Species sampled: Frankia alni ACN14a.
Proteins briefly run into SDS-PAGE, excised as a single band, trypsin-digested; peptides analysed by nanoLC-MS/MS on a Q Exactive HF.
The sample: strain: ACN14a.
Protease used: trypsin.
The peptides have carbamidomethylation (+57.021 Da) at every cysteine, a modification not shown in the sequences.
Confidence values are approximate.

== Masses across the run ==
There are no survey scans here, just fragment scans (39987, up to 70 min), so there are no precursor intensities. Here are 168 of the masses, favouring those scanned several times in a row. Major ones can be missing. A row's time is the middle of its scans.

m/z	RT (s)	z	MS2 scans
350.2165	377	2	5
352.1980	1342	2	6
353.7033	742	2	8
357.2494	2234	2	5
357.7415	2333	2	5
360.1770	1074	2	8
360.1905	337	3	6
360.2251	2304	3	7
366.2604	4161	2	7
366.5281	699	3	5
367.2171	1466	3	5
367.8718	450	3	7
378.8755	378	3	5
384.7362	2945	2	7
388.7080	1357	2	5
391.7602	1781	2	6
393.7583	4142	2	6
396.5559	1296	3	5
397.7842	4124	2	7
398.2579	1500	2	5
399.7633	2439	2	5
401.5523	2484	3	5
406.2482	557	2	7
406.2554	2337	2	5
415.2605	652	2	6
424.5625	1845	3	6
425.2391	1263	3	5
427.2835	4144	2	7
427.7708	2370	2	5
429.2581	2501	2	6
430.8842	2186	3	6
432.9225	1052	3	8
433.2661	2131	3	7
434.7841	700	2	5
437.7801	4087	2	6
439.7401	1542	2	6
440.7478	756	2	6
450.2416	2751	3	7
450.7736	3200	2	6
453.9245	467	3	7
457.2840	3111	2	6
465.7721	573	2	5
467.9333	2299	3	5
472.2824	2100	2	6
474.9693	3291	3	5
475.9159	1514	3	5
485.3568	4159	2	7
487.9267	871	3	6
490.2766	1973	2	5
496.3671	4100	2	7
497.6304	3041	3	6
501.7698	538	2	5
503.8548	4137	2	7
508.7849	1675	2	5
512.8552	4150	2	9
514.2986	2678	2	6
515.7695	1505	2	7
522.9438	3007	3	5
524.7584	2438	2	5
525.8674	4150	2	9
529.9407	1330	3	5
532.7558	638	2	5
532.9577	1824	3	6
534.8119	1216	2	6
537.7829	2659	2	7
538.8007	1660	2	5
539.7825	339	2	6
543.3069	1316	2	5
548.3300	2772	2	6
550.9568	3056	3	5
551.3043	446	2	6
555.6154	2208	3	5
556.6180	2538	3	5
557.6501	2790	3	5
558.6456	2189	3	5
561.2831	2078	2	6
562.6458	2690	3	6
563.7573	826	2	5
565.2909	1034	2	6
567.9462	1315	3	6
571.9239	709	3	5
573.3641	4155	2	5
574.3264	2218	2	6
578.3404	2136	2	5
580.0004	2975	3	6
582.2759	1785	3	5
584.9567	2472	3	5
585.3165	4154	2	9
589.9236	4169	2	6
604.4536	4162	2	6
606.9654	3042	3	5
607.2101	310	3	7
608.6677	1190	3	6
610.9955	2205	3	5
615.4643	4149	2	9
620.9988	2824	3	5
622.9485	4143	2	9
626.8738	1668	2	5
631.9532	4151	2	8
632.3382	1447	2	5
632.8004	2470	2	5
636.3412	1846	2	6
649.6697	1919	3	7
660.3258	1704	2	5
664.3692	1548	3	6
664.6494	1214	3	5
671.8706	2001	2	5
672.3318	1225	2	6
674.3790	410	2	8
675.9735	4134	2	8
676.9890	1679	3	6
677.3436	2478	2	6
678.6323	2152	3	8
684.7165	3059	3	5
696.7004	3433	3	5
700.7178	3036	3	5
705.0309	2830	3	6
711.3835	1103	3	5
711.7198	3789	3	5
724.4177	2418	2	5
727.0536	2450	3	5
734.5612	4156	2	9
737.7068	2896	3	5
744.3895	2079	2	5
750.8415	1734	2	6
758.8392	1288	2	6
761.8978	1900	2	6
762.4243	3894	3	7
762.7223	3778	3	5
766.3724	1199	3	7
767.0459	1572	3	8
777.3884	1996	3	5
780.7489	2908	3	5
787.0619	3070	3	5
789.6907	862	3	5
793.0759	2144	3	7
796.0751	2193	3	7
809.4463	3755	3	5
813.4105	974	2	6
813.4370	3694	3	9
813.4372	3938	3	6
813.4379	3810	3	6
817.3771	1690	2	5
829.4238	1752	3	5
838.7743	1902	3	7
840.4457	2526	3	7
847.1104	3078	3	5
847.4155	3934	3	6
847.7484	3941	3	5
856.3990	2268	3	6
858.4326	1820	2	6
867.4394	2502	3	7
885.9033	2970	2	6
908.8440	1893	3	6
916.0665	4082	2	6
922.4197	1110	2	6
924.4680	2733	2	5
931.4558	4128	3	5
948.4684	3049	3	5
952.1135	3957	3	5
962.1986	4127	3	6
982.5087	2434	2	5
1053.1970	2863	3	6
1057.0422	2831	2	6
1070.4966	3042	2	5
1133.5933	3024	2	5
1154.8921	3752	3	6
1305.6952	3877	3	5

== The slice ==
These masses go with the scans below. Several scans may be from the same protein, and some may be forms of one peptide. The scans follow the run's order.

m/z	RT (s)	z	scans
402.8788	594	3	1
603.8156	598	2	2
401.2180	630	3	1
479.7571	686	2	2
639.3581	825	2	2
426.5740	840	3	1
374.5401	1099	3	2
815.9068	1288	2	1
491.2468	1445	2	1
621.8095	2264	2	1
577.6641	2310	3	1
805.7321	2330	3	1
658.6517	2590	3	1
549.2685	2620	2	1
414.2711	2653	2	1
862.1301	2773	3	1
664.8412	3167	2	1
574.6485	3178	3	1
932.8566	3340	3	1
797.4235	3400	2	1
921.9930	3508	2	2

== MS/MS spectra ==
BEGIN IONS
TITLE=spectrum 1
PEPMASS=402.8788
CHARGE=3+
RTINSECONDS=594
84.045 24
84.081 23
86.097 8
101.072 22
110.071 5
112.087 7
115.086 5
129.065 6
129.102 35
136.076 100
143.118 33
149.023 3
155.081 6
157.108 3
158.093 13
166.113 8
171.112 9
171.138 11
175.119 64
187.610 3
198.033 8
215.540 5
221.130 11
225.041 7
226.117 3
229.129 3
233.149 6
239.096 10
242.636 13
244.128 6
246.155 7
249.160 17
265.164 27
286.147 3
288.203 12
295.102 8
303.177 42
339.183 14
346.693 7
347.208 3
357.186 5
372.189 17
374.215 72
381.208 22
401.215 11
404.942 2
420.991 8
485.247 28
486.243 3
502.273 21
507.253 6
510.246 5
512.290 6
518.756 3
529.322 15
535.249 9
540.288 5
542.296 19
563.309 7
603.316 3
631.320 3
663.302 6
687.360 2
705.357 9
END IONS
Rank 1: AVKDAGYQAGAR [near certain]
From: Cell shape-determining protein MreB (mreB, Q0RPG7)
Annotated peaks:
84.045  Q-NH3 immonium
84.081  K-NH3 immonium
101.072  Q immonium
112.087  R-NH3 immonium
129.065  AG internal
136.076  Y immonium
143.118  a2+
157.108  y1-H2O+
158.093  y1-NH3+
171.112  b2+
175.119  y1+
187.610  y4++
229.129  y2-NH3+
244.128  KD internal
246.155  y2+
286.147  y3-NH3+
303.177  y3+
357.186  y4-NH3+
372.189  KDAG internal
374.215  y4+
485.247  y5-NH3+
502.273  y5+
510.246  y10-NH3++
518.756  y10++
542.296  b6+
705.357  b7+

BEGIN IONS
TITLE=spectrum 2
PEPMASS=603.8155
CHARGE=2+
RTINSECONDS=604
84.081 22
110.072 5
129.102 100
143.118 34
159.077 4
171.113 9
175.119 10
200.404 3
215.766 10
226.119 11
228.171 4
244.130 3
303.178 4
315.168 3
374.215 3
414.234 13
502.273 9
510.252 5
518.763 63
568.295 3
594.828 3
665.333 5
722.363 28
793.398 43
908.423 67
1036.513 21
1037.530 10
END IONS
The same neutral mass as scan 1, in a different charge state and at about the same time. Shared peaks include that scan's b2+, y1+, y3+, y4+, y5+ and y10++.
Rank 1: AVKDAGYQAGAR [near certain]
From: Cell shape-determining protein MreB (mreB, Q0RPG7)
Annotated peaks:
84.081  K-NH3 immonium
143.118  a2+
171.113  b2+
175.119  y1+
228.171  VK internal
244.130  KD internal
303.178  y3+
315.168  KDA internal
374.215  y4+
414.234  b4+
502.273  y5+
510.252  y10-NH3++
518.763  y10++
568.295  y11++
665.333  y6+
722.363  y7+
793.398  y8+
908.423  y9+
1036.513  y10+

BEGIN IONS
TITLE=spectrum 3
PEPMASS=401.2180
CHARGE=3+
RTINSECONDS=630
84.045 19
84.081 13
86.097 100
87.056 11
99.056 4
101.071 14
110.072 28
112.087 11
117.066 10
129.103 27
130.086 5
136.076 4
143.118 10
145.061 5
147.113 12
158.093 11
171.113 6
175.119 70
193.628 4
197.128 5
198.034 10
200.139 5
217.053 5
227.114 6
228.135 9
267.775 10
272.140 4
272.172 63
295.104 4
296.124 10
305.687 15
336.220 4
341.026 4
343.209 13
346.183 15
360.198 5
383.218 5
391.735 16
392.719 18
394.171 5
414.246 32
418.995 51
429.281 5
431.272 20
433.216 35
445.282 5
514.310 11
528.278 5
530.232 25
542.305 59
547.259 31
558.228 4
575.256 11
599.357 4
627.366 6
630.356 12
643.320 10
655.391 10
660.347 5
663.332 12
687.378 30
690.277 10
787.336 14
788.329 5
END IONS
Rank 1: SRVAQLNSGNR [near certain]
From: Dioxygenase component, beta subunit (FRAAL3401, Q0RKB3)
Annotated peaks:
84.045  Q-NH3 immonium
86.097  L/I immonium
87.056  N immonium
101.071  Q immonium
112.087  R-NH3 immonium
117.066  SG-CO internal
143.118  VA-CO internal
145.061  SG internal
158.093  y1-NH3+
171.113  VA internal
175.119  y1+
200.139  LN-CO internal
227.114  b2-NH3+
228.135  LN internal
343.209  b3+
346.183  y3+
414.246  b4+
433.216  y4+
514.310  a5+
530.232  y5-NH3+
542.305  b5+
547.259  y5+
643.320  y6-NH3+
655.391  b6+
660.347  y6+

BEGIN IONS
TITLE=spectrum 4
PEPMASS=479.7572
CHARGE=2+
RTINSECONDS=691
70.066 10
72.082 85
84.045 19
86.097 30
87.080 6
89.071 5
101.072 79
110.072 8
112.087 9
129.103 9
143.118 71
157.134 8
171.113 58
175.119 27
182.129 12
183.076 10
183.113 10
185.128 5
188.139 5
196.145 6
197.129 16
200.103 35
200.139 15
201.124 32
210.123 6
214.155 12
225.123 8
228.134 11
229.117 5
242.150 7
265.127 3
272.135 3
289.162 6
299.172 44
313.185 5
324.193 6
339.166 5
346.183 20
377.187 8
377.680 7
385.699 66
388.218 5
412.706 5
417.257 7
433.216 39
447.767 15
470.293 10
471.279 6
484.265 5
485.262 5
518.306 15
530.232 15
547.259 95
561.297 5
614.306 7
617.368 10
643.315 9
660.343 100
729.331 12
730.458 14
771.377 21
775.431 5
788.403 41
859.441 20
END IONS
Relative to scan 3, the neutral mass is about 243.13 Da lighter. Recurring here: scan 3's y1+, y3+, y4+, y5+ and y6+. Moved by the same mass: scan 3's b4+ to 171.113 (b2+ here), b5+ to 299.172 (b3+ here).
Rank 1: VAQLNSGNR [near certain]
From: Dioxygenase component, beta subunit (FRAAL3401, Q0RKB3)
Annotated peaks:
72.082  V immonium
84.045  Q-NH3 immonium
86.097  L/I immonium
101.072  Q immonium
112.087  R-NH3 immonium
143.118  a2+
171.113  b2+
175.119  y1+
200.103  AQ internal
200.139  LN-CO internal
214.155  QL-CO internal
228.134  LN internal
242.150  QL internal
265.127  y5-H2O++
272.135  y2-NH3+
289.162  y2+
299.172  b3+
313.185  AQL internal
346.183  y3+
385.699  y7-H2O++
433.216  y4+
530.232  y5-NH3+
547.259  y5+
643.315  y6-NH3+
660.343  y6+
771.377  y7-NH3+
788.403  y7+
859.441  y8+

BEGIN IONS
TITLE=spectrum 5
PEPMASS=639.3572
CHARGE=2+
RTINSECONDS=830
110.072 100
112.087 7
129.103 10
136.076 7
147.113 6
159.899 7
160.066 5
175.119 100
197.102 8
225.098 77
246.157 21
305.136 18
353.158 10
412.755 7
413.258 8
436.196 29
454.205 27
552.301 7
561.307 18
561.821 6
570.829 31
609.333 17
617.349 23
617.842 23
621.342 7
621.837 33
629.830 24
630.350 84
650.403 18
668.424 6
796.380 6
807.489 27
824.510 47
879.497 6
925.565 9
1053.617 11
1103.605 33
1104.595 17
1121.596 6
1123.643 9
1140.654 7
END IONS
Rank 1: HSQTPPSVLRR [near certain]
From: Dioxygenase component, beta subunit (FRAAL3401, Q0RKB3)
Annotated peaks:
110.072  H immonium
112.087  R-NH3 immonium
175.119  y1+
197.102  a2+
225.098  b2+
353.158  b3+
412.755  y7++
436.196  b4-H2O+
454.205  b4+
552.301  b10++
561.821  y10-H2O++
570.829  y10++
630.350  prec-H2O++
650.403  PPSVLR internal
807.489  y7-NH3+
824.510  y7+
925.565  y8+
1053.617  y9+
1103.605  b10+
1140.654  y10+

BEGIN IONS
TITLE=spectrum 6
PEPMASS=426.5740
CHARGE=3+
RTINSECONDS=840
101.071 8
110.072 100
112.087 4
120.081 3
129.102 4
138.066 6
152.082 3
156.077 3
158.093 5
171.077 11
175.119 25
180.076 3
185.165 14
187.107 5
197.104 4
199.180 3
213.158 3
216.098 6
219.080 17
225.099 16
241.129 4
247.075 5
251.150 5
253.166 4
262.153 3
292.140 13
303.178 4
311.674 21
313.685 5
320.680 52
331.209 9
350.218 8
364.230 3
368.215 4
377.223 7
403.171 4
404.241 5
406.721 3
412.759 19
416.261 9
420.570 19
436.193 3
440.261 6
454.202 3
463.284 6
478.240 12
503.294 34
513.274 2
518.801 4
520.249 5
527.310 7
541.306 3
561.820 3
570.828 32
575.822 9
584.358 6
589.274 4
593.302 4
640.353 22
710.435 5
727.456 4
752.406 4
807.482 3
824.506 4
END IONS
The same neutral mass as scan 5, at another charge and at about the same time. Recurring here: scan 5's b2+, b4+, y1+, y7+, y7++ and y10++.
Rank 1: HSQTPPSVLRR [near certain]
From: Dioxygenase component, beta subunit (FRAAL3401, Q0RKB3)
Annotated peaks:
101.071  Q immonium
110.072  H immonium
112.087  R-NH3 immonium
158.093  y1-NH3+
175.119  y1+
185.165  VL-CO internal
187.107  SV internal
197.104  a2+
213.158  VL internal
216.098  SQ internal
225.099  b2+
364.230  y6++
404.241  y7-NH3++
412.759  y7++
420.570  prec-H2O+++
436.193  b4-H2O+
454.202  b4+
463.284  y8++
518.801  y9-NH3++
527.310  y9++
561.820  y10-H2O++
570.828  y10++
710.435  y6-NH3+
727.456  y6+
807.482  y7-NH3+
824.506  y7+

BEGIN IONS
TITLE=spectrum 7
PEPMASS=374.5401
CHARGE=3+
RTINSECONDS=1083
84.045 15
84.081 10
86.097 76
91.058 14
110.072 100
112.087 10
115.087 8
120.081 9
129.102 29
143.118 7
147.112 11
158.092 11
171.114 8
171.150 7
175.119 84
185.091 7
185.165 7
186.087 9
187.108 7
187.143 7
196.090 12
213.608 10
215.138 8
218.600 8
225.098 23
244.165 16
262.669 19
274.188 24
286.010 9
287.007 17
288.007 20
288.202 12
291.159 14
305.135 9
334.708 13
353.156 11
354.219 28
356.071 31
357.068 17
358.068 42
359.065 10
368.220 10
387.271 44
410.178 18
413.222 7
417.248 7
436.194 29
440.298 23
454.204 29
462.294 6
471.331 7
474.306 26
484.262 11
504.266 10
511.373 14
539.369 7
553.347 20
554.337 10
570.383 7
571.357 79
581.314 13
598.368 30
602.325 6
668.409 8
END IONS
Relative to scan 5, this peptide measures about 156.10 Da lighter. The peaks in common include that scan's b2+, b3+, b4+ and y1+. Shifted by that mass, divided by the ion's charge: that scan's y7+ to 668.409 (y6+ here), y7++ to 334.708 (y6++ here).
Rank 1: HSQTPPSVLR [near certain]
From: Dioxygenase component, beta subunit (FRAAL3401, Q0RKB3)
Annotated peaks:
84.045  Q-NH3 immonium
86.097  L/I immonium
110.072  H immonium
112.087  R-NH3 immonium
158.092  y1-NH3+
175.119  y1+
185.091  PS internal
187.108  SV internal
218.600  b4-H2O++
225.098  b2+
288.202  y2+
334.708  y6++
353.156  b3+
387.271  y3+
436.194  b4-H2O+
454.204  b4+
474.306  y4+
484.262  y9-NH3++
553.347  y5-H2O+
571.357  y5+
668.409  y6+

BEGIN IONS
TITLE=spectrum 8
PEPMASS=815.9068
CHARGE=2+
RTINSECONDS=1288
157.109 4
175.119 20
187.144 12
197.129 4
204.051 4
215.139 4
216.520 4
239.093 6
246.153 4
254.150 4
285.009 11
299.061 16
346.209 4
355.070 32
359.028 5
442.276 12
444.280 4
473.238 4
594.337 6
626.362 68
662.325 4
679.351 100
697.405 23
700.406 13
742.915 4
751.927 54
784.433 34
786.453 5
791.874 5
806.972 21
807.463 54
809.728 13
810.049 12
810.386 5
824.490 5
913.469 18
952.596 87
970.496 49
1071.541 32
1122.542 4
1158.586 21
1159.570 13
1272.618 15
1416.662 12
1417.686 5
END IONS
Rank 1: ITGSNSTGESAPSPVAR [near certain]
From: Fibronectin type-III domain-containing protein (FRAAL4350, Q0RHN4)
Annotated peaks:
157.109  y1-H2O+
175.119  y1+
187.144  a2+
197.129  b2-H2O+
215.139  b2+
246.153  y2+
254.150  b3-H2O+
442.276  y4+
473.238  b5+
626.362  y6+
697.405  y7+
784.433  y8+
913.469  y9+
970.496  y10+
1071.541  y11+
1158.586  y12+
1272.618  y13+
1416.662  y15+

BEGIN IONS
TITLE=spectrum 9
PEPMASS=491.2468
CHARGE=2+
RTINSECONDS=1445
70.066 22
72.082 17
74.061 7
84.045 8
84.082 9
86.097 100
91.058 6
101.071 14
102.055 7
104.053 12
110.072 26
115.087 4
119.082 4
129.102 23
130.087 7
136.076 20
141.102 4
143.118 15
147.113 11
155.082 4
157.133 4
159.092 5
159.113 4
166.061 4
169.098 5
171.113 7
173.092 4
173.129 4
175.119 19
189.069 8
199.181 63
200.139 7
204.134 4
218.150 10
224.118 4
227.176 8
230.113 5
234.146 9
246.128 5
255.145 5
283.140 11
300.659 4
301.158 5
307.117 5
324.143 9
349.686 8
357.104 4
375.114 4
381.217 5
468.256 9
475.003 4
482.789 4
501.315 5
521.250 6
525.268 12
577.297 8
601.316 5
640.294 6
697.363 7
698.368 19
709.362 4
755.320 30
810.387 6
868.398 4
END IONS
Rank 1: LIDDGSYAK [near certain]
From: Arginine transport protein (ABC superfamily, peri_bind) (FRAAL5986, Q0RD62)
Annotated peaks:
84.082  K-NH3 immonium
86.097  L/I immonium
129.102  y1-H2O+
130.087  y1-NH3+
136.076  Y immonium
147.113  y1+
199.181  a2+
200.139  y2-H2O+
218.150  y2+
227.176  b2+
375.114  DDGS internal
381.217  y3+
525.268  y5+
640.294  y6+
755.320  y7+
868.398  y8+

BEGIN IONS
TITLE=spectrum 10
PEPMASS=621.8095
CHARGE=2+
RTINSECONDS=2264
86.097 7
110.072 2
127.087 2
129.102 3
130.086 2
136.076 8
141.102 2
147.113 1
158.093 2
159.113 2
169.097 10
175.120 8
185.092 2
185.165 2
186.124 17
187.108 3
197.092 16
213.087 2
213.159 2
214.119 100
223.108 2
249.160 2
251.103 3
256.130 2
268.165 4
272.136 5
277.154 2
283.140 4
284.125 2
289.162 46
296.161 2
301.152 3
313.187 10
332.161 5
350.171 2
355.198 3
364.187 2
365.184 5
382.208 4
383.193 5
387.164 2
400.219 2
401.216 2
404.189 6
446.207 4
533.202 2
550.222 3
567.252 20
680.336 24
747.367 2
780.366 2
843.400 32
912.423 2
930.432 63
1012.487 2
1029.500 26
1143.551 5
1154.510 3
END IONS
Rank 1: VNVSYIYDNR [near certain]
From: Dioxygenase component, beta subunit (FRAAL3401, Q0RKB3)
Annotated peaks:
86.097  L/I immonium
136.076  Y immonium
158.093  y1-NH3+
159.113  VS-CO internal
169.097  VS-H2O internal
175.120  y1+
186.124  a2+
187.108  VS internal
197.092  b2-NH3+
214.119  b2+
223.108  SY-CO internal
249.160  YI-CO internal
251.103  SY internal
272.136  y2-NH3+
277.154  YI internal
283.140  NVS-H2O internal
289.162  y2+
296.161  b3-NH3+
301.152  NVS internal
313.187  b3+
332.161  y5-NH3++
350.171  VSY internal
364.187  SYI internal
382.208  b4-H2O+
383.193  b4-NH3+
387.164  y3-NH3+
400.219  b4+
404.189  y3+
550.222  y4-NH3+
567.252  y4+
680.336  y5+
843.400  y6+
912.423  y7-H2O+
930.432  y7+
1029.500  y8+
1143.551  y9+

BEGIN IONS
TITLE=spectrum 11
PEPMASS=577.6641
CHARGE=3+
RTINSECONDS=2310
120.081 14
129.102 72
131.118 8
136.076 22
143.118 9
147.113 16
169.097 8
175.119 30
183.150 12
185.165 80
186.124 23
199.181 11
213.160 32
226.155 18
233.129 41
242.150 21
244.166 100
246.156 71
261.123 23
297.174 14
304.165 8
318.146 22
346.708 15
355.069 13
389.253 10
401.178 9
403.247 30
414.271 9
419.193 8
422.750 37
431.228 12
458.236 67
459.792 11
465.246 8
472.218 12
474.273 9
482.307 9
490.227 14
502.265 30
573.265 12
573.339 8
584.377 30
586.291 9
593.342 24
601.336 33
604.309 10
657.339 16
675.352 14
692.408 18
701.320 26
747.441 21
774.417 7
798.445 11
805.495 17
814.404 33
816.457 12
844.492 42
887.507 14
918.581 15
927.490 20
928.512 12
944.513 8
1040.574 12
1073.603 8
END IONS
Rank 1: IVGKPYGTAPYGIAVPK [near certain]
From: Arginine transport protein (ABC superfamily, peri_bind) (FRAAL5986, Q0RD62)
Annotated peaks:
129.102  y1-H2O+
136.076  Y immonium
147.113  y1+
185.165  a2+
213.160  b2+
226.155  y2-H2O+
242.150  GIA internal
244.166  y2+
318.146  PYG internal
414.271  y4+
419.193  PYGT internal
422.750  y8++
431.228  PYGI internal
490.227  PYGTA internal
502.265  PYGIA internal
584.377  y6+
601.336  PYGIAV internal
747.441  y7+
798.445  b8-H2O+
816.457  b8+
844.492  y8+
887.507  b9+
1073.603  y11+

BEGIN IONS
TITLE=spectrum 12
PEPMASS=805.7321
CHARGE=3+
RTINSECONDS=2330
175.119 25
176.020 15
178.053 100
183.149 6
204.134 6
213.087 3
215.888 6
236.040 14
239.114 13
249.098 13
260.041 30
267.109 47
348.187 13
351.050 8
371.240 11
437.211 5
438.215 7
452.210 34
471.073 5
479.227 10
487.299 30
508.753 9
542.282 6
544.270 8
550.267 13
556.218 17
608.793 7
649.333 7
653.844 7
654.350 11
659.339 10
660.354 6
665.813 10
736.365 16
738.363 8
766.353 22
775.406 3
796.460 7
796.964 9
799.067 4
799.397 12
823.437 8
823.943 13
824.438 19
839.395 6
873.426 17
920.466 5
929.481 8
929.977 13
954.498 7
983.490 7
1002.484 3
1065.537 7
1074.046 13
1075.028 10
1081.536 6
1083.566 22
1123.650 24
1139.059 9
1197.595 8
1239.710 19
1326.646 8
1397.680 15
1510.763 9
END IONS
Rank 1: HETGMPIHIAENPLHSVAMGSGK picked at isotope +2 [near certain]
From: Cell shape-determining protein MreB (mreB, Q0RPG7)
Annotated peaks:
204.134  y2+
239.114  a2+
249.098  b2-H2O+
267.109  b2+
348.187  y4+
437.211  y9++
452.210  b8++
479.227  y5+
508.753  b9++
542.282  y11++
544.270  b10++
550.267  y6+
556.218  b5+
608.793  b11++
649.333  y7+
665.813  b12++
736.365  y8+
738.363  a7+
766.353  b7+
799.067  prec-H2O+++
799.397  prec-H2O+++ iso1
873.426  y9+
929.481  y18++
929.977  y18++ iso1
1074.046  y21++
1083.566  y11+
1197.595  y12+
1326.646  y13+
1397.680  y14+
1510.763  y15+

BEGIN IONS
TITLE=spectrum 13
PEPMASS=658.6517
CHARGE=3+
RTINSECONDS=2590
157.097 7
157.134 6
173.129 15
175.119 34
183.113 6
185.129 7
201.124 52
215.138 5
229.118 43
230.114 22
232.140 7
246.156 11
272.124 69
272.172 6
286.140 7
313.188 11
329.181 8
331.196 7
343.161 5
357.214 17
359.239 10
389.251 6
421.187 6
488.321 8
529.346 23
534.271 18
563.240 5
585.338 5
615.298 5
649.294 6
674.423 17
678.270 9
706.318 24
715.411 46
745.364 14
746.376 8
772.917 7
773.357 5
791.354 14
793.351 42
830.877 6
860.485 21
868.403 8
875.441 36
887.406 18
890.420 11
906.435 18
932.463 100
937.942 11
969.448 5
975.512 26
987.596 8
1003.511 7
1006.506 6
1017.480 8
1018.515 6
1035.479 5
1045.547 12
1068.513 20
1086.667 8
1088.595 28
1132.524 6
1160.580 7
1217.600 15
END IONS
Rank 1: VTLDRCPPELSGDIMDR [near certain]
From: Cell shape-determining protein MreB (mreB, Q0RPG7)
Annotated peaks:
173.129  a2+
175.119  y1+
183.113  b2-H2O+
201.124  b2+
286.140  GDI internal
421.187  y3+
534.271  y4+
585.338  b5+
615.298  y11++
649.294  y5+
706.318  y6+
745.364  b6+
773.357  y13++
793.351  y7+
830.877  y14++
906.435  y8+
937.942  y16++
1035.479  y9+
1068.513  b9+
1132.524  y10+
Another precursor seems to contribute: VGDLGCGEGLLAR, charge 2, m/z 658.83; its peaks: b2+ 157.097, y2+ 246.156, b3+ 272.124, y3+ 359.239, y5+ 529.346, y7+ 715.411, y8+ 875.441, y9+ 932.463, y10+ 1045.547, y11+ 1160.580, y12+ 1217.600

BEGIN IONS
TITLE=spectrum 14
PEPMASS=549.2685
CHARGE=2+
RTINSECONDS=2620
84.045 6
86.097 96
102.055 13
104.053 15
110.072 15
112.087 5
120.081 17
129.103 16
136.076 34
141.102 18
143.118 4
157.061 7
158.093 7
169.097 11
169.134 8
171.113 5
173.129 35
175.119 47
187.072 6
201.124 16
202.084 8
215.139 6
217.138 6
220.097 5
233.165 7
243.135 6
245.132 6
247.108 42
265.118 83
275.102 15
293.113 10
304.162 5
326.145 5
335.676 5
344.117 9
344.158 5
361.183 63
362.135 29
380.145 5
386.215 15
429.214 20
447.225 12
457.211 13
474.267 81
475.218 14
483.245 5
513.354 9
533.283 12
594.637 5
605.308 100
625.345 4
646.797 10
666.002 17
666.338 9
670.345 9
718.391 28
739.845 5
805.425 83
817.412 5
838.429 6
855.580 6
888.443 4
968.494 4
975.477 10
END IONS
Rank 1: EYSLMLGER [near certain]
From: Cell shape-determining protein MreB (mreB, Q0RPG7)
Annotated peaks:
84.045  E-H2O immonium
86.097  L/I immonium
102.055  a1+
104.053  M immonium
112.087  R-NH3 immonium
136.076  Y immonium
143.118  LG-CO internal
158.093  y1-NH3+
171.113  LG internal
173.129  SL-CO internal
175.119  y1+
187.072  GE internal
201.124  SL internal
217.138  LM-CO internal
245.132  LM internal
265.118  a2+
275.102  b2-H2O+
293.113  b2+
304.162  y2+
344.158  y3-NH3+
361.183  y3+
362.135  b3-H2O+
380.145  b3+
474.267  y4+
475.218  b4-H2O+
605.308  y5+
718.391  y6+
805.425  y7+
968.494  y8+
Another precursor seems to contribute: APSGMEVSAFHFPNR, charge 3, m/z 549.60; its peaks: b2+ 169.097, y3+ 386.215, y4+ 533.283, y5+ 670.345, y6+ 817.412, y7+ 888.443, y8+ 975.477

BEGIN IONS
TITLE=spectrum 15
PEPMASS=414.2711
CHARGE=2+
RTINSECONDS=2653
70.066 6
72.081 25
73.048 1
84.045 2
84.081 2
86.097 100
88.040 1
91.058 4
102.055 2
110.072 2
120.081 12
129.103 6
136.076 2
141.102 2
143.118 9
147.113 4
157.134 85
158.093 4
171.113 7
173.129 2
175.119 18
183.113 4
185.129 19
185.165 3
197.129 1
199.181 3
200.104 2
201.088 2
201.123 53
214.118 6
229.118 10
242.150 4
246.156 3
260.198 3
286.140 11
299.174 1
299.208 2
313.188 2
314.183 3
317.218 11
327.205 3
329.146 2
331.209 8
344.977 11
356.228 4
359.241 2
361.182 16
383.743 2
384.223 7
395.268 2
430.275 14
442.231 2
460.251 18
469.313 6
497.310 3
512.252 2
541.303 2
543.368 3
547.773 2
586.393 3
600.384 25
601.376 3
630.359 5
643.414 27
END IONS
Rank 1: ALGGVLGLK [very likely]
From: Arginine transport protein (ABC superfamily, peri_bind) (FRAAL5986, Q0RD62)
Annotated peaks:
72.081  V immonium
84.081  K-NH3 immonium
86.097  L/I immonium
129.103  y1-H2O+
143.118  LG-CO internal
147.113  y1+
157.134  a2+
171.113  LG internal
185.129  b2+
214.118  GGV internal
242.150  b3+
260.198  y2+
299.174  b4+
299.208  y3-H2O+
317.218  y3+
327.205  LGGV internal
586.393  y6+
643.414  y7+
Another precursor seems to contribute: DLGLVGVR, charge 2, m/z 414.75; its peaks: y1+ 175.119, b2+ 229.118, b3+ 286.140, y3+ 331.209, y4+ 430.275, y6+ 600.384

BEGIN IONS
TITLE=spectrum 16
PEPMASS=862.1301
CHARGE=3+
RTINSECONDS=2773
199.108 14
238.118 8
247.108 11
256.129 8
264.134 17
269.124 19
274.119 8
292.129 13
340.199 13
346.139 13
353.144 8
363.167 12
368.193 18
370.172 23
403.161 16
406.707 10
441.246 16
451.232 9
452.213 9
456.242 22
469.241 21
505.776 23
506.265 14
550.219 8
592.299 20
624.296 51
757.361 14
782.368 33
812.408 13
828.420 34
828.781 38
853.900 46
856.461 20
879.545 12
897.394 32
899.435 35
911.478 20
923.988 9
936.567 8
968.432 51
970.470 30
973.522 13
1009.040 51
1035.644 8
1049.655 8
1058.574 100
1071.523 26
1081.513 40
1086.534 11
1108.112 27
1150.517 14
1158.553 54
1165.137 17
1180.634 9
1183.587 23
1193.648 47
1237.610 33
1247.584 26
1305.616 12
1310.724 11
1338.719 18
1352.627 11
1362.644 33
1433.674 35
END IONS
Rank 1: TPGNVVAVRPLKDGVIADFETTER [near certain]
From: Cell shape-determining protein MreB (mreB, Q0RPG7)
Annotated peaks:
199.108  b2+
238.118  b3-H2O+
256.129  b3+
269.124  PGN internal
353.144  b4-NH3+
368.193  PGNV internal
370.172  b4+
441.246  a5+
451.232  b5-H2O+
452.213  b5-NH3+
469.241  b5+
782.368  y6+
856.461  prec-NH3+++
897.394  y7+
923.988  y16++
968.432  y8+
973.522  y17++
1009.040  y18++
1058.574  y19++
1081.513  y9+
1108.112  y20++
1165.137  y21++
1193.648  y22++
1237.610  y11+
1352.627  y12+

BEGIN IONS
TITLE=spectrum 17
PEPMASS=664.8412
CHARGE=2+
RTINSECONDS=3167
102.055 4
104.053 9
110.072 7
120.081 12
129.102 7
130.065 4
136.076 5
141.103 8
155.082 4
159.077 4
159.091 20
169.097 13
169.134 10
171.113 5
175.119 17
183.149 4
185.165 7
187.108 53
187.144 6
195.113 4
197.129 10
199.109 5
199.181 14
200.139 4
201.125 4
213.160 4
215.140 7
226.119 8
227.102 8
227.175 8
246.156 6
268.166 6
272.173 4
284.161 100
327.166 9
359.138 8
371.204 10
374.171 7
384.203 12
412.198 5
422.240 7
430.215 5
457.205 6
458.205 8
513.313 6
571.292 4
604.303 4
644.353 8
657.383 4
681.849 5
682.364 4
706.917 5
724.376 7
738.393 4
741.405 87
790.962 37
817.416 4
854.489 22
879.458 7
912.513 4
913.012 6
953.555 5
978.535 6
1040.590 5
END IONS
Rank 1: unknown

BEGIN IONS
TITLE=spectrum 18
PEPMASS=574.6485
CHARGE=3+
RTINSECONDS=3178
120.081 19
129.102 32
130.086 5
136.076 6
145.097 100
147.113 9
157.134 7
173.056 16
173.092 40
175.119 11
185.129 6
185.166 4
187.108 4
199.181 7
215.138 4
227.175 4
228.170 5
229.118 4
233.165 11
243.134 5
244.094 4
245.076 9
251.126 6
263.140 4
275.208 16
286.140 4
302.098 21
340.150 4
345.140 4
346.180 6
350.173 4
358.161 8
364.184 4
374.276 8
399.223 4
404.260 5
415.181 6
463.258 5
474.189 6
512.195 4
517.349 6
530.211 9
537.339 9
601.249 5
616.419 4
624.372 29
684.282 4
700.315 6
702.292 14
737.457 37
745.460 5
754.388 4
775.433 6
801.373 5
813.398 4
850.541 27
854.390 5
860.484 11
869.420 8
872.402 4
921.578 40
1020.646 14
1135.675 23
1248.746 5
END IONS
Rank 1: TAGDELDVAIISYVKK [near certain]
From: Cell shape-determining protein MreB (mreB, Q0RPG7)
Annotated peaks:
129.102  y1-H2O+
130.086  y1-NH3+
136.076  Y immonium
145.097  a2+
147.113  y1+
157.134  AI-CO internal
173.056  GD internal
173.092  b2+
185.129  AI internal
199.181  II-CO internal
215.138  EL-CO internal
227.175  II internal
228.170  VK internal
229.118  LD internal
243.134  EL internal
244.094  AGD internal
245.076  DE internal
263.140  YV internal
275.208  y2+
286.140  DVA internal
302.098  GDE internal
340.150  DEL-H2O internal
345.140  b4+
350.173  SYV internal
358.161  DEL internal
374.276  y3+
399.223  LDVA internal
415.181  GDEL internal
463.258  ISYV internal
537.339  y4+
624.372  y5+
684.282  b7-H2O+
702.292  b7+
737.457  y6+
775.433  y14++
850.541  y7+
854.390  b9-H2O+
872.402  b9+
921.578  y8+
1020.646  y9+
1135.675  y10+
1248.746  y11+

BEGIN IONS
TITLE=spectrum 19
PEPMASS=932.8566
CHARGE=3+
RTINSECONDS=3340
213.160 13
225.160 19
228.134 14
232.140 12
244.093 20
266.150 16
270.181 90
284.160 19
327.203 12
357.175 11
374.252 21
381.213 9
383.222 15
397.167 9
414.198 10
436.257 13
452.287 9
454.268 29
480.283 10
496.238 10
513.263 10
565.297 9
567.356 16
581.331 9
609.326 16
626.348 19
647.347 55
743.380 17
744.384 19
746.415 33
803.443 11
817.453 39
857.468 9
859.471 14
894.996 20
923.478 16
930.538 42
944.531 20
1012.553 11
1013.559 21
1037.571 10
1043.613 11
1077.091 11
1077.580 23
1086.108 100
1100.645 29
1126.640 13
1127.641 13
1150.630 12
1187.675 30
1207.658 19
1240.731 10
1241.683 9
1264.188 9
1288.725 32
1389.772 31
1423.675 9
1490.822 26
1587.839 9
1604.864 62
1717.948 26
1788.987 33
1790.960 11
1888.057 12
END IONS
Rank 1: GIVLNEPSVVAINTTTSGILAVGTDAKR [near certain]
From: Cell shape-determining protein MreB (mreB, Q0RPG7)
Annotated peaks:
213.160  IV internal
228.134  LN internal
244.093  NE internal
266.150  PSV-H2O internal
270.181  b3+
284.160  PSV internal
327.203  VLN internal
357.175  LNE internal
374.252  y3+
454.268  PSVVA internal
480.283  b5-NH3+
609.326  b6-NH3+
626.348  b6+
647.347  y6+
746.415  y7+
817.453  y8+
859.471  y17++
894.996  y18++
930.538  y9+
944.531  y19++
1037.571  y21++
1043.613  y10+
1086.108  y22++
1100.645  y11+
1150.630  y23++
1187.675  y12+
1207.658  y24++
1264.188  y25++
1288.725  y13+
1389.772  y14+
1490.822  y15+
1587.839  y16-NH3+
1604.864  y16+
1717.948  y17+
1788.987  y18+
1888.057  y19+

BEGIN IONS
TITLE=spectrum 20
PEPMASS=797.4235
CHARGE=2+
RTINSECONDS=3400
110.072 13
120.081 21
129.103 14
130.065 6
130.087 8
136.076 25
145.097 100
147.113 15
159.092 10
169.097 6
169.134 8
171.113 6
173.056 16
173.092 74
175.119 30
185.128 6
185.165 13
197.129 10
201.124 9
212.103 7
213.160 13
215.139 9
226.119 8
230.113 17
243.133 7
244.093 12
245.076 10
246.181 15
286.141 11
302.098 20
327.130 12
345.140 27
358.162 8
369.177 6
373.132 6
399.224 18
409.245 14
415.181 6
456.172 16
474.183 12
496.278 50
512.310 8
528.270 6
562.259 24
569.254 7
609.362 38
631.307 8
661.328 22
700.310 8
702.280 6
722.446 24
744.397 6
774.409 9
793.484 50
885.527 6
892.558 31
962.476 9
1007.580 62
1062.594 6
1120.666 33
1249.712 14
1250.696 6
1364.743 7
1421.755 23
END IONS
Compared with scan 18, the neutral mass is about 128.09 Da lighter. The peaks in common include scan 18's b2+, b4+ and y1+. Moved by the same mass: scan 18's y3+ to 246.181 (y2+ here), y4+ to 409.245 (y3+ here), y5+ to 496.278 (y4+ here), y6+ to 609.362 (y5+ here), y7+ to 722.446 (y6+ here).
Rank 1: TAGDELDVAIISYVK [near certain]
From: Cell shape-determining protein MreB (mreB, Q0RPG7)
Annotated peaks:
129.103  y1-H2O+
130.087  y1-NH3+
136.076  Y immonium
145.097  a2+
147.113  y1+
171.113  VA internal
173.056  GD internal
173.092  b2+
185.128  AI internal
201.124  IS internal
212.103  b3-H2O+
215.139  EL-CO internal
230.113  b3+
243.133  EL internal
244.093  AGD internal
245.076  DE internal
246.181  y2+
286.141  DVA internal
302.098  GDE internal
327.130  b4-H2O+
345.140  b4+
358.162  DEL internal
399.224  LDVA internal
409.245  y3+
415.181  GDEL internal
456.172  b5-H2O+
474.183  b5+
496.278  y4+
569.254  b6-H2O+
609.362  y5+
722.446  y6+
793.484  y7+
892.558  y8+
1007.580  y9+
1120.666  y10+
1249.712  y11+
1364.743  y12+
1421.755  y13+
Another precursor seems to contribute: GTMFIGPTTEVYEGMIVGENSR, charge 3, m/z 796.71; its peaks: y1+ 175.119, y5+ 562.259, y6+ 661.328, y7+ 774.409, y9+ 962.476

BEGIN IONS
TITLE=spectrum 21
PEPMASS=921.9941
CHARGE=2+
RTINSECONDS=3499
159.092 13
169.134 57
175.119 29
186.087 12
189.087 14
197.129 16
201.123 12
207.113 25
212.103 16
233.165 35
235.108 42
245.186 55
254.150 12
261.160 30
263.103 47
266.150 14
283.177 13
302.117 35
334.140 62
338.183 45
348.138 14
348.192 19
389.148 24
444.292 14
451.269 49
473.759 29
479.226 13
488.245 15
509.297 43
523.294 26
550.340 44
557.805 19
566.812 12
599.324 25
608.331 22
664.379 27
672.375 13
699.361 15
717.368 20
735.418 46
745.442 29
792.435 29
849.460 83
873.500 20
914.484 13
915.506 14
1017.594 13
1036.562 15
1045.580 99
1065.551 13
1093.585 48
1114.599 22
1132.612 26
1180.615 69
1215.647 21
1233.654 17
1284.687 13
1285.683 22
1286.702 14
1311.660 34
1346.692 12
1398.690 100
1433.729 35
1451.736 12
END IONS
Rank 1: TVHLVNAGGPVSTMSFLI [near certain]
From: Dioxygenase component, beta subunit (FRAAL3401, Q0RKB3)
Annotated peaks:
169.134  PV-CO internal
186.087  NA internal
189.087  ST internal
197.129  PV internal
201.123  b2+
207.113  SF-CO internal
212.103  GGP internal
233.165  FL-CO internal
235.108  SF internal
245.186  y2+
254.150  GPV internal
261.160  FL internal
338.183  b3+
348.192  SFL internal
451.269  b4+
473.759  b10++
523.294  b11++
550.340  b5+
557.805  b12-H2O++
566.812  b12++
608.331  b13-H2O++
664.379  b6+
717.368  b15-H2O++
735.418  b7+
792.435  b8+
849.460  b9+
1045.580  b11+
1114.599  b12-H2O+
1132.612  b12+
1215.647  b13-H2O+
1233.654  b13+
1346.692  b14-H2O+
1433.729  b15-H2O+
1451.736  b15+
Another precursor seems to contribute: FDAISMSGYQGMLGLVR, charge 2, m/z 922.95; its peaks: y1+ 175.119, b2+ 263.103, b3+ 334.140, y4+ 444.292, y7+ 745.442, y8+ 873.500, y9+ 1036.562, y10+ 1093.585, y11+ 1180.615, y12+ 1311.660, y13+ 1398.690

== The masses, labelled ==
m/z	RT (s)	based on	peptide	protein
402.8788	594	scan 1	AVKDAGYQAGAR	mreB
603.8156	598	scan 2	AVKDAGYQAGAR	mreB
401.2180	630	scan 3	SRVAQLNSGNR	Dioxygenase component, beta subunit (Q0RKB3)
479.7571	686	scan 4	VAQLNSGNR	Dioxygenase component, beta subunit (Q0RKB3)
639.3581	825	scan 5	HSQTPPSVLRR	Dioxygenase component, beta subunit (Q0RKB3)
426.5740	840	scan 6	HSQTPPSVLRR	Dioxygenase component, beta subunit (Q0RKB3)
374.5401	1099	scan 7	HSQTPPSVLR	Dioxygenase component, beta subunit (Q0RKB3)
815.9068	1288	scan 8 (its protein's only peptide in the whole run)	ITGSNSTGESAPSPVAR	Fibronectin type-III domain-containing protein (Q0RHN4) (rests on one peptide)
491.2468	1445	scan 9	LIDDGSYAK	Arginine transport protein (ABC superfamily, peri_bind) (Q0RD62)
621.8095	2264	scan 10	VNVSYIYDNR	Dioxygenase component, beta subunit (Q0RKB3)
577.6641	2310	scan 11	IVGKPYGTAPYGIAVPK	Arginine transport protein (ABC superfamily, peri_bind) (Q0RD62)
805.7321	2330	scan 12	HETGMPIHIAENPLHSVAMGSGK picked at isotope +2	mreB
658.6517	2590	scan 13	VTLDRCPPELSGDIMDR	mreB
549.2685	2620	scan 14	EYSLMLGER	mreB
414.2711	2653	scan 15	ALGGVLGLK	Arginine transport protein (ABC superfamily, peri_bind) (Q0RD62)
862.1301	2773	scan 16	TPGNVVAVRPLKDGVIADFETTER	mreB
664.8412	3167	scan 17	unknown	-
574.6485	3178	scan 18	TAGDELDVAIISYVKK	mreB
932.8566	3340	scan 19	GIVLNEPSVVAINTTTSGILAVGTDAKR	mreB
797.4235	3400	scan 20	TAGDELDVAIISYVK	mreB
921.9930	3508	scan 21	TVHLVNAGGPVSTMSFLI	Dioxygenase component, beta subunit (Q0RKB3)

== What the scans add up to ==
- Scans 1, 2, 12, 13, 14, 16, 18, 19 and 20: 8 peptides of Cell shape-determining protein MreB (mreB, Q0RPG7). These scans cover residues 18-45, 50-73, 108-119, 172-196, 256-272 and 292-314 of its 332 residues.
- Scans 3, 4, 5, 6, 7, 10 and 21: 6 peptides of Dioxygenase component, beta subunit (FRAAL3401, Q0RKB3). These scans cover residues 68-77, 82-103 and 157-174 of its 174 residues.
- Scans 9, 11 and 15: 3 peptides of Arginine transport protein (ABC superfamily, peri_bind) (FRAAL5986, Q0RD62). These scans cover residues 30-38, 178-194 and 209-217 of its 239 residues.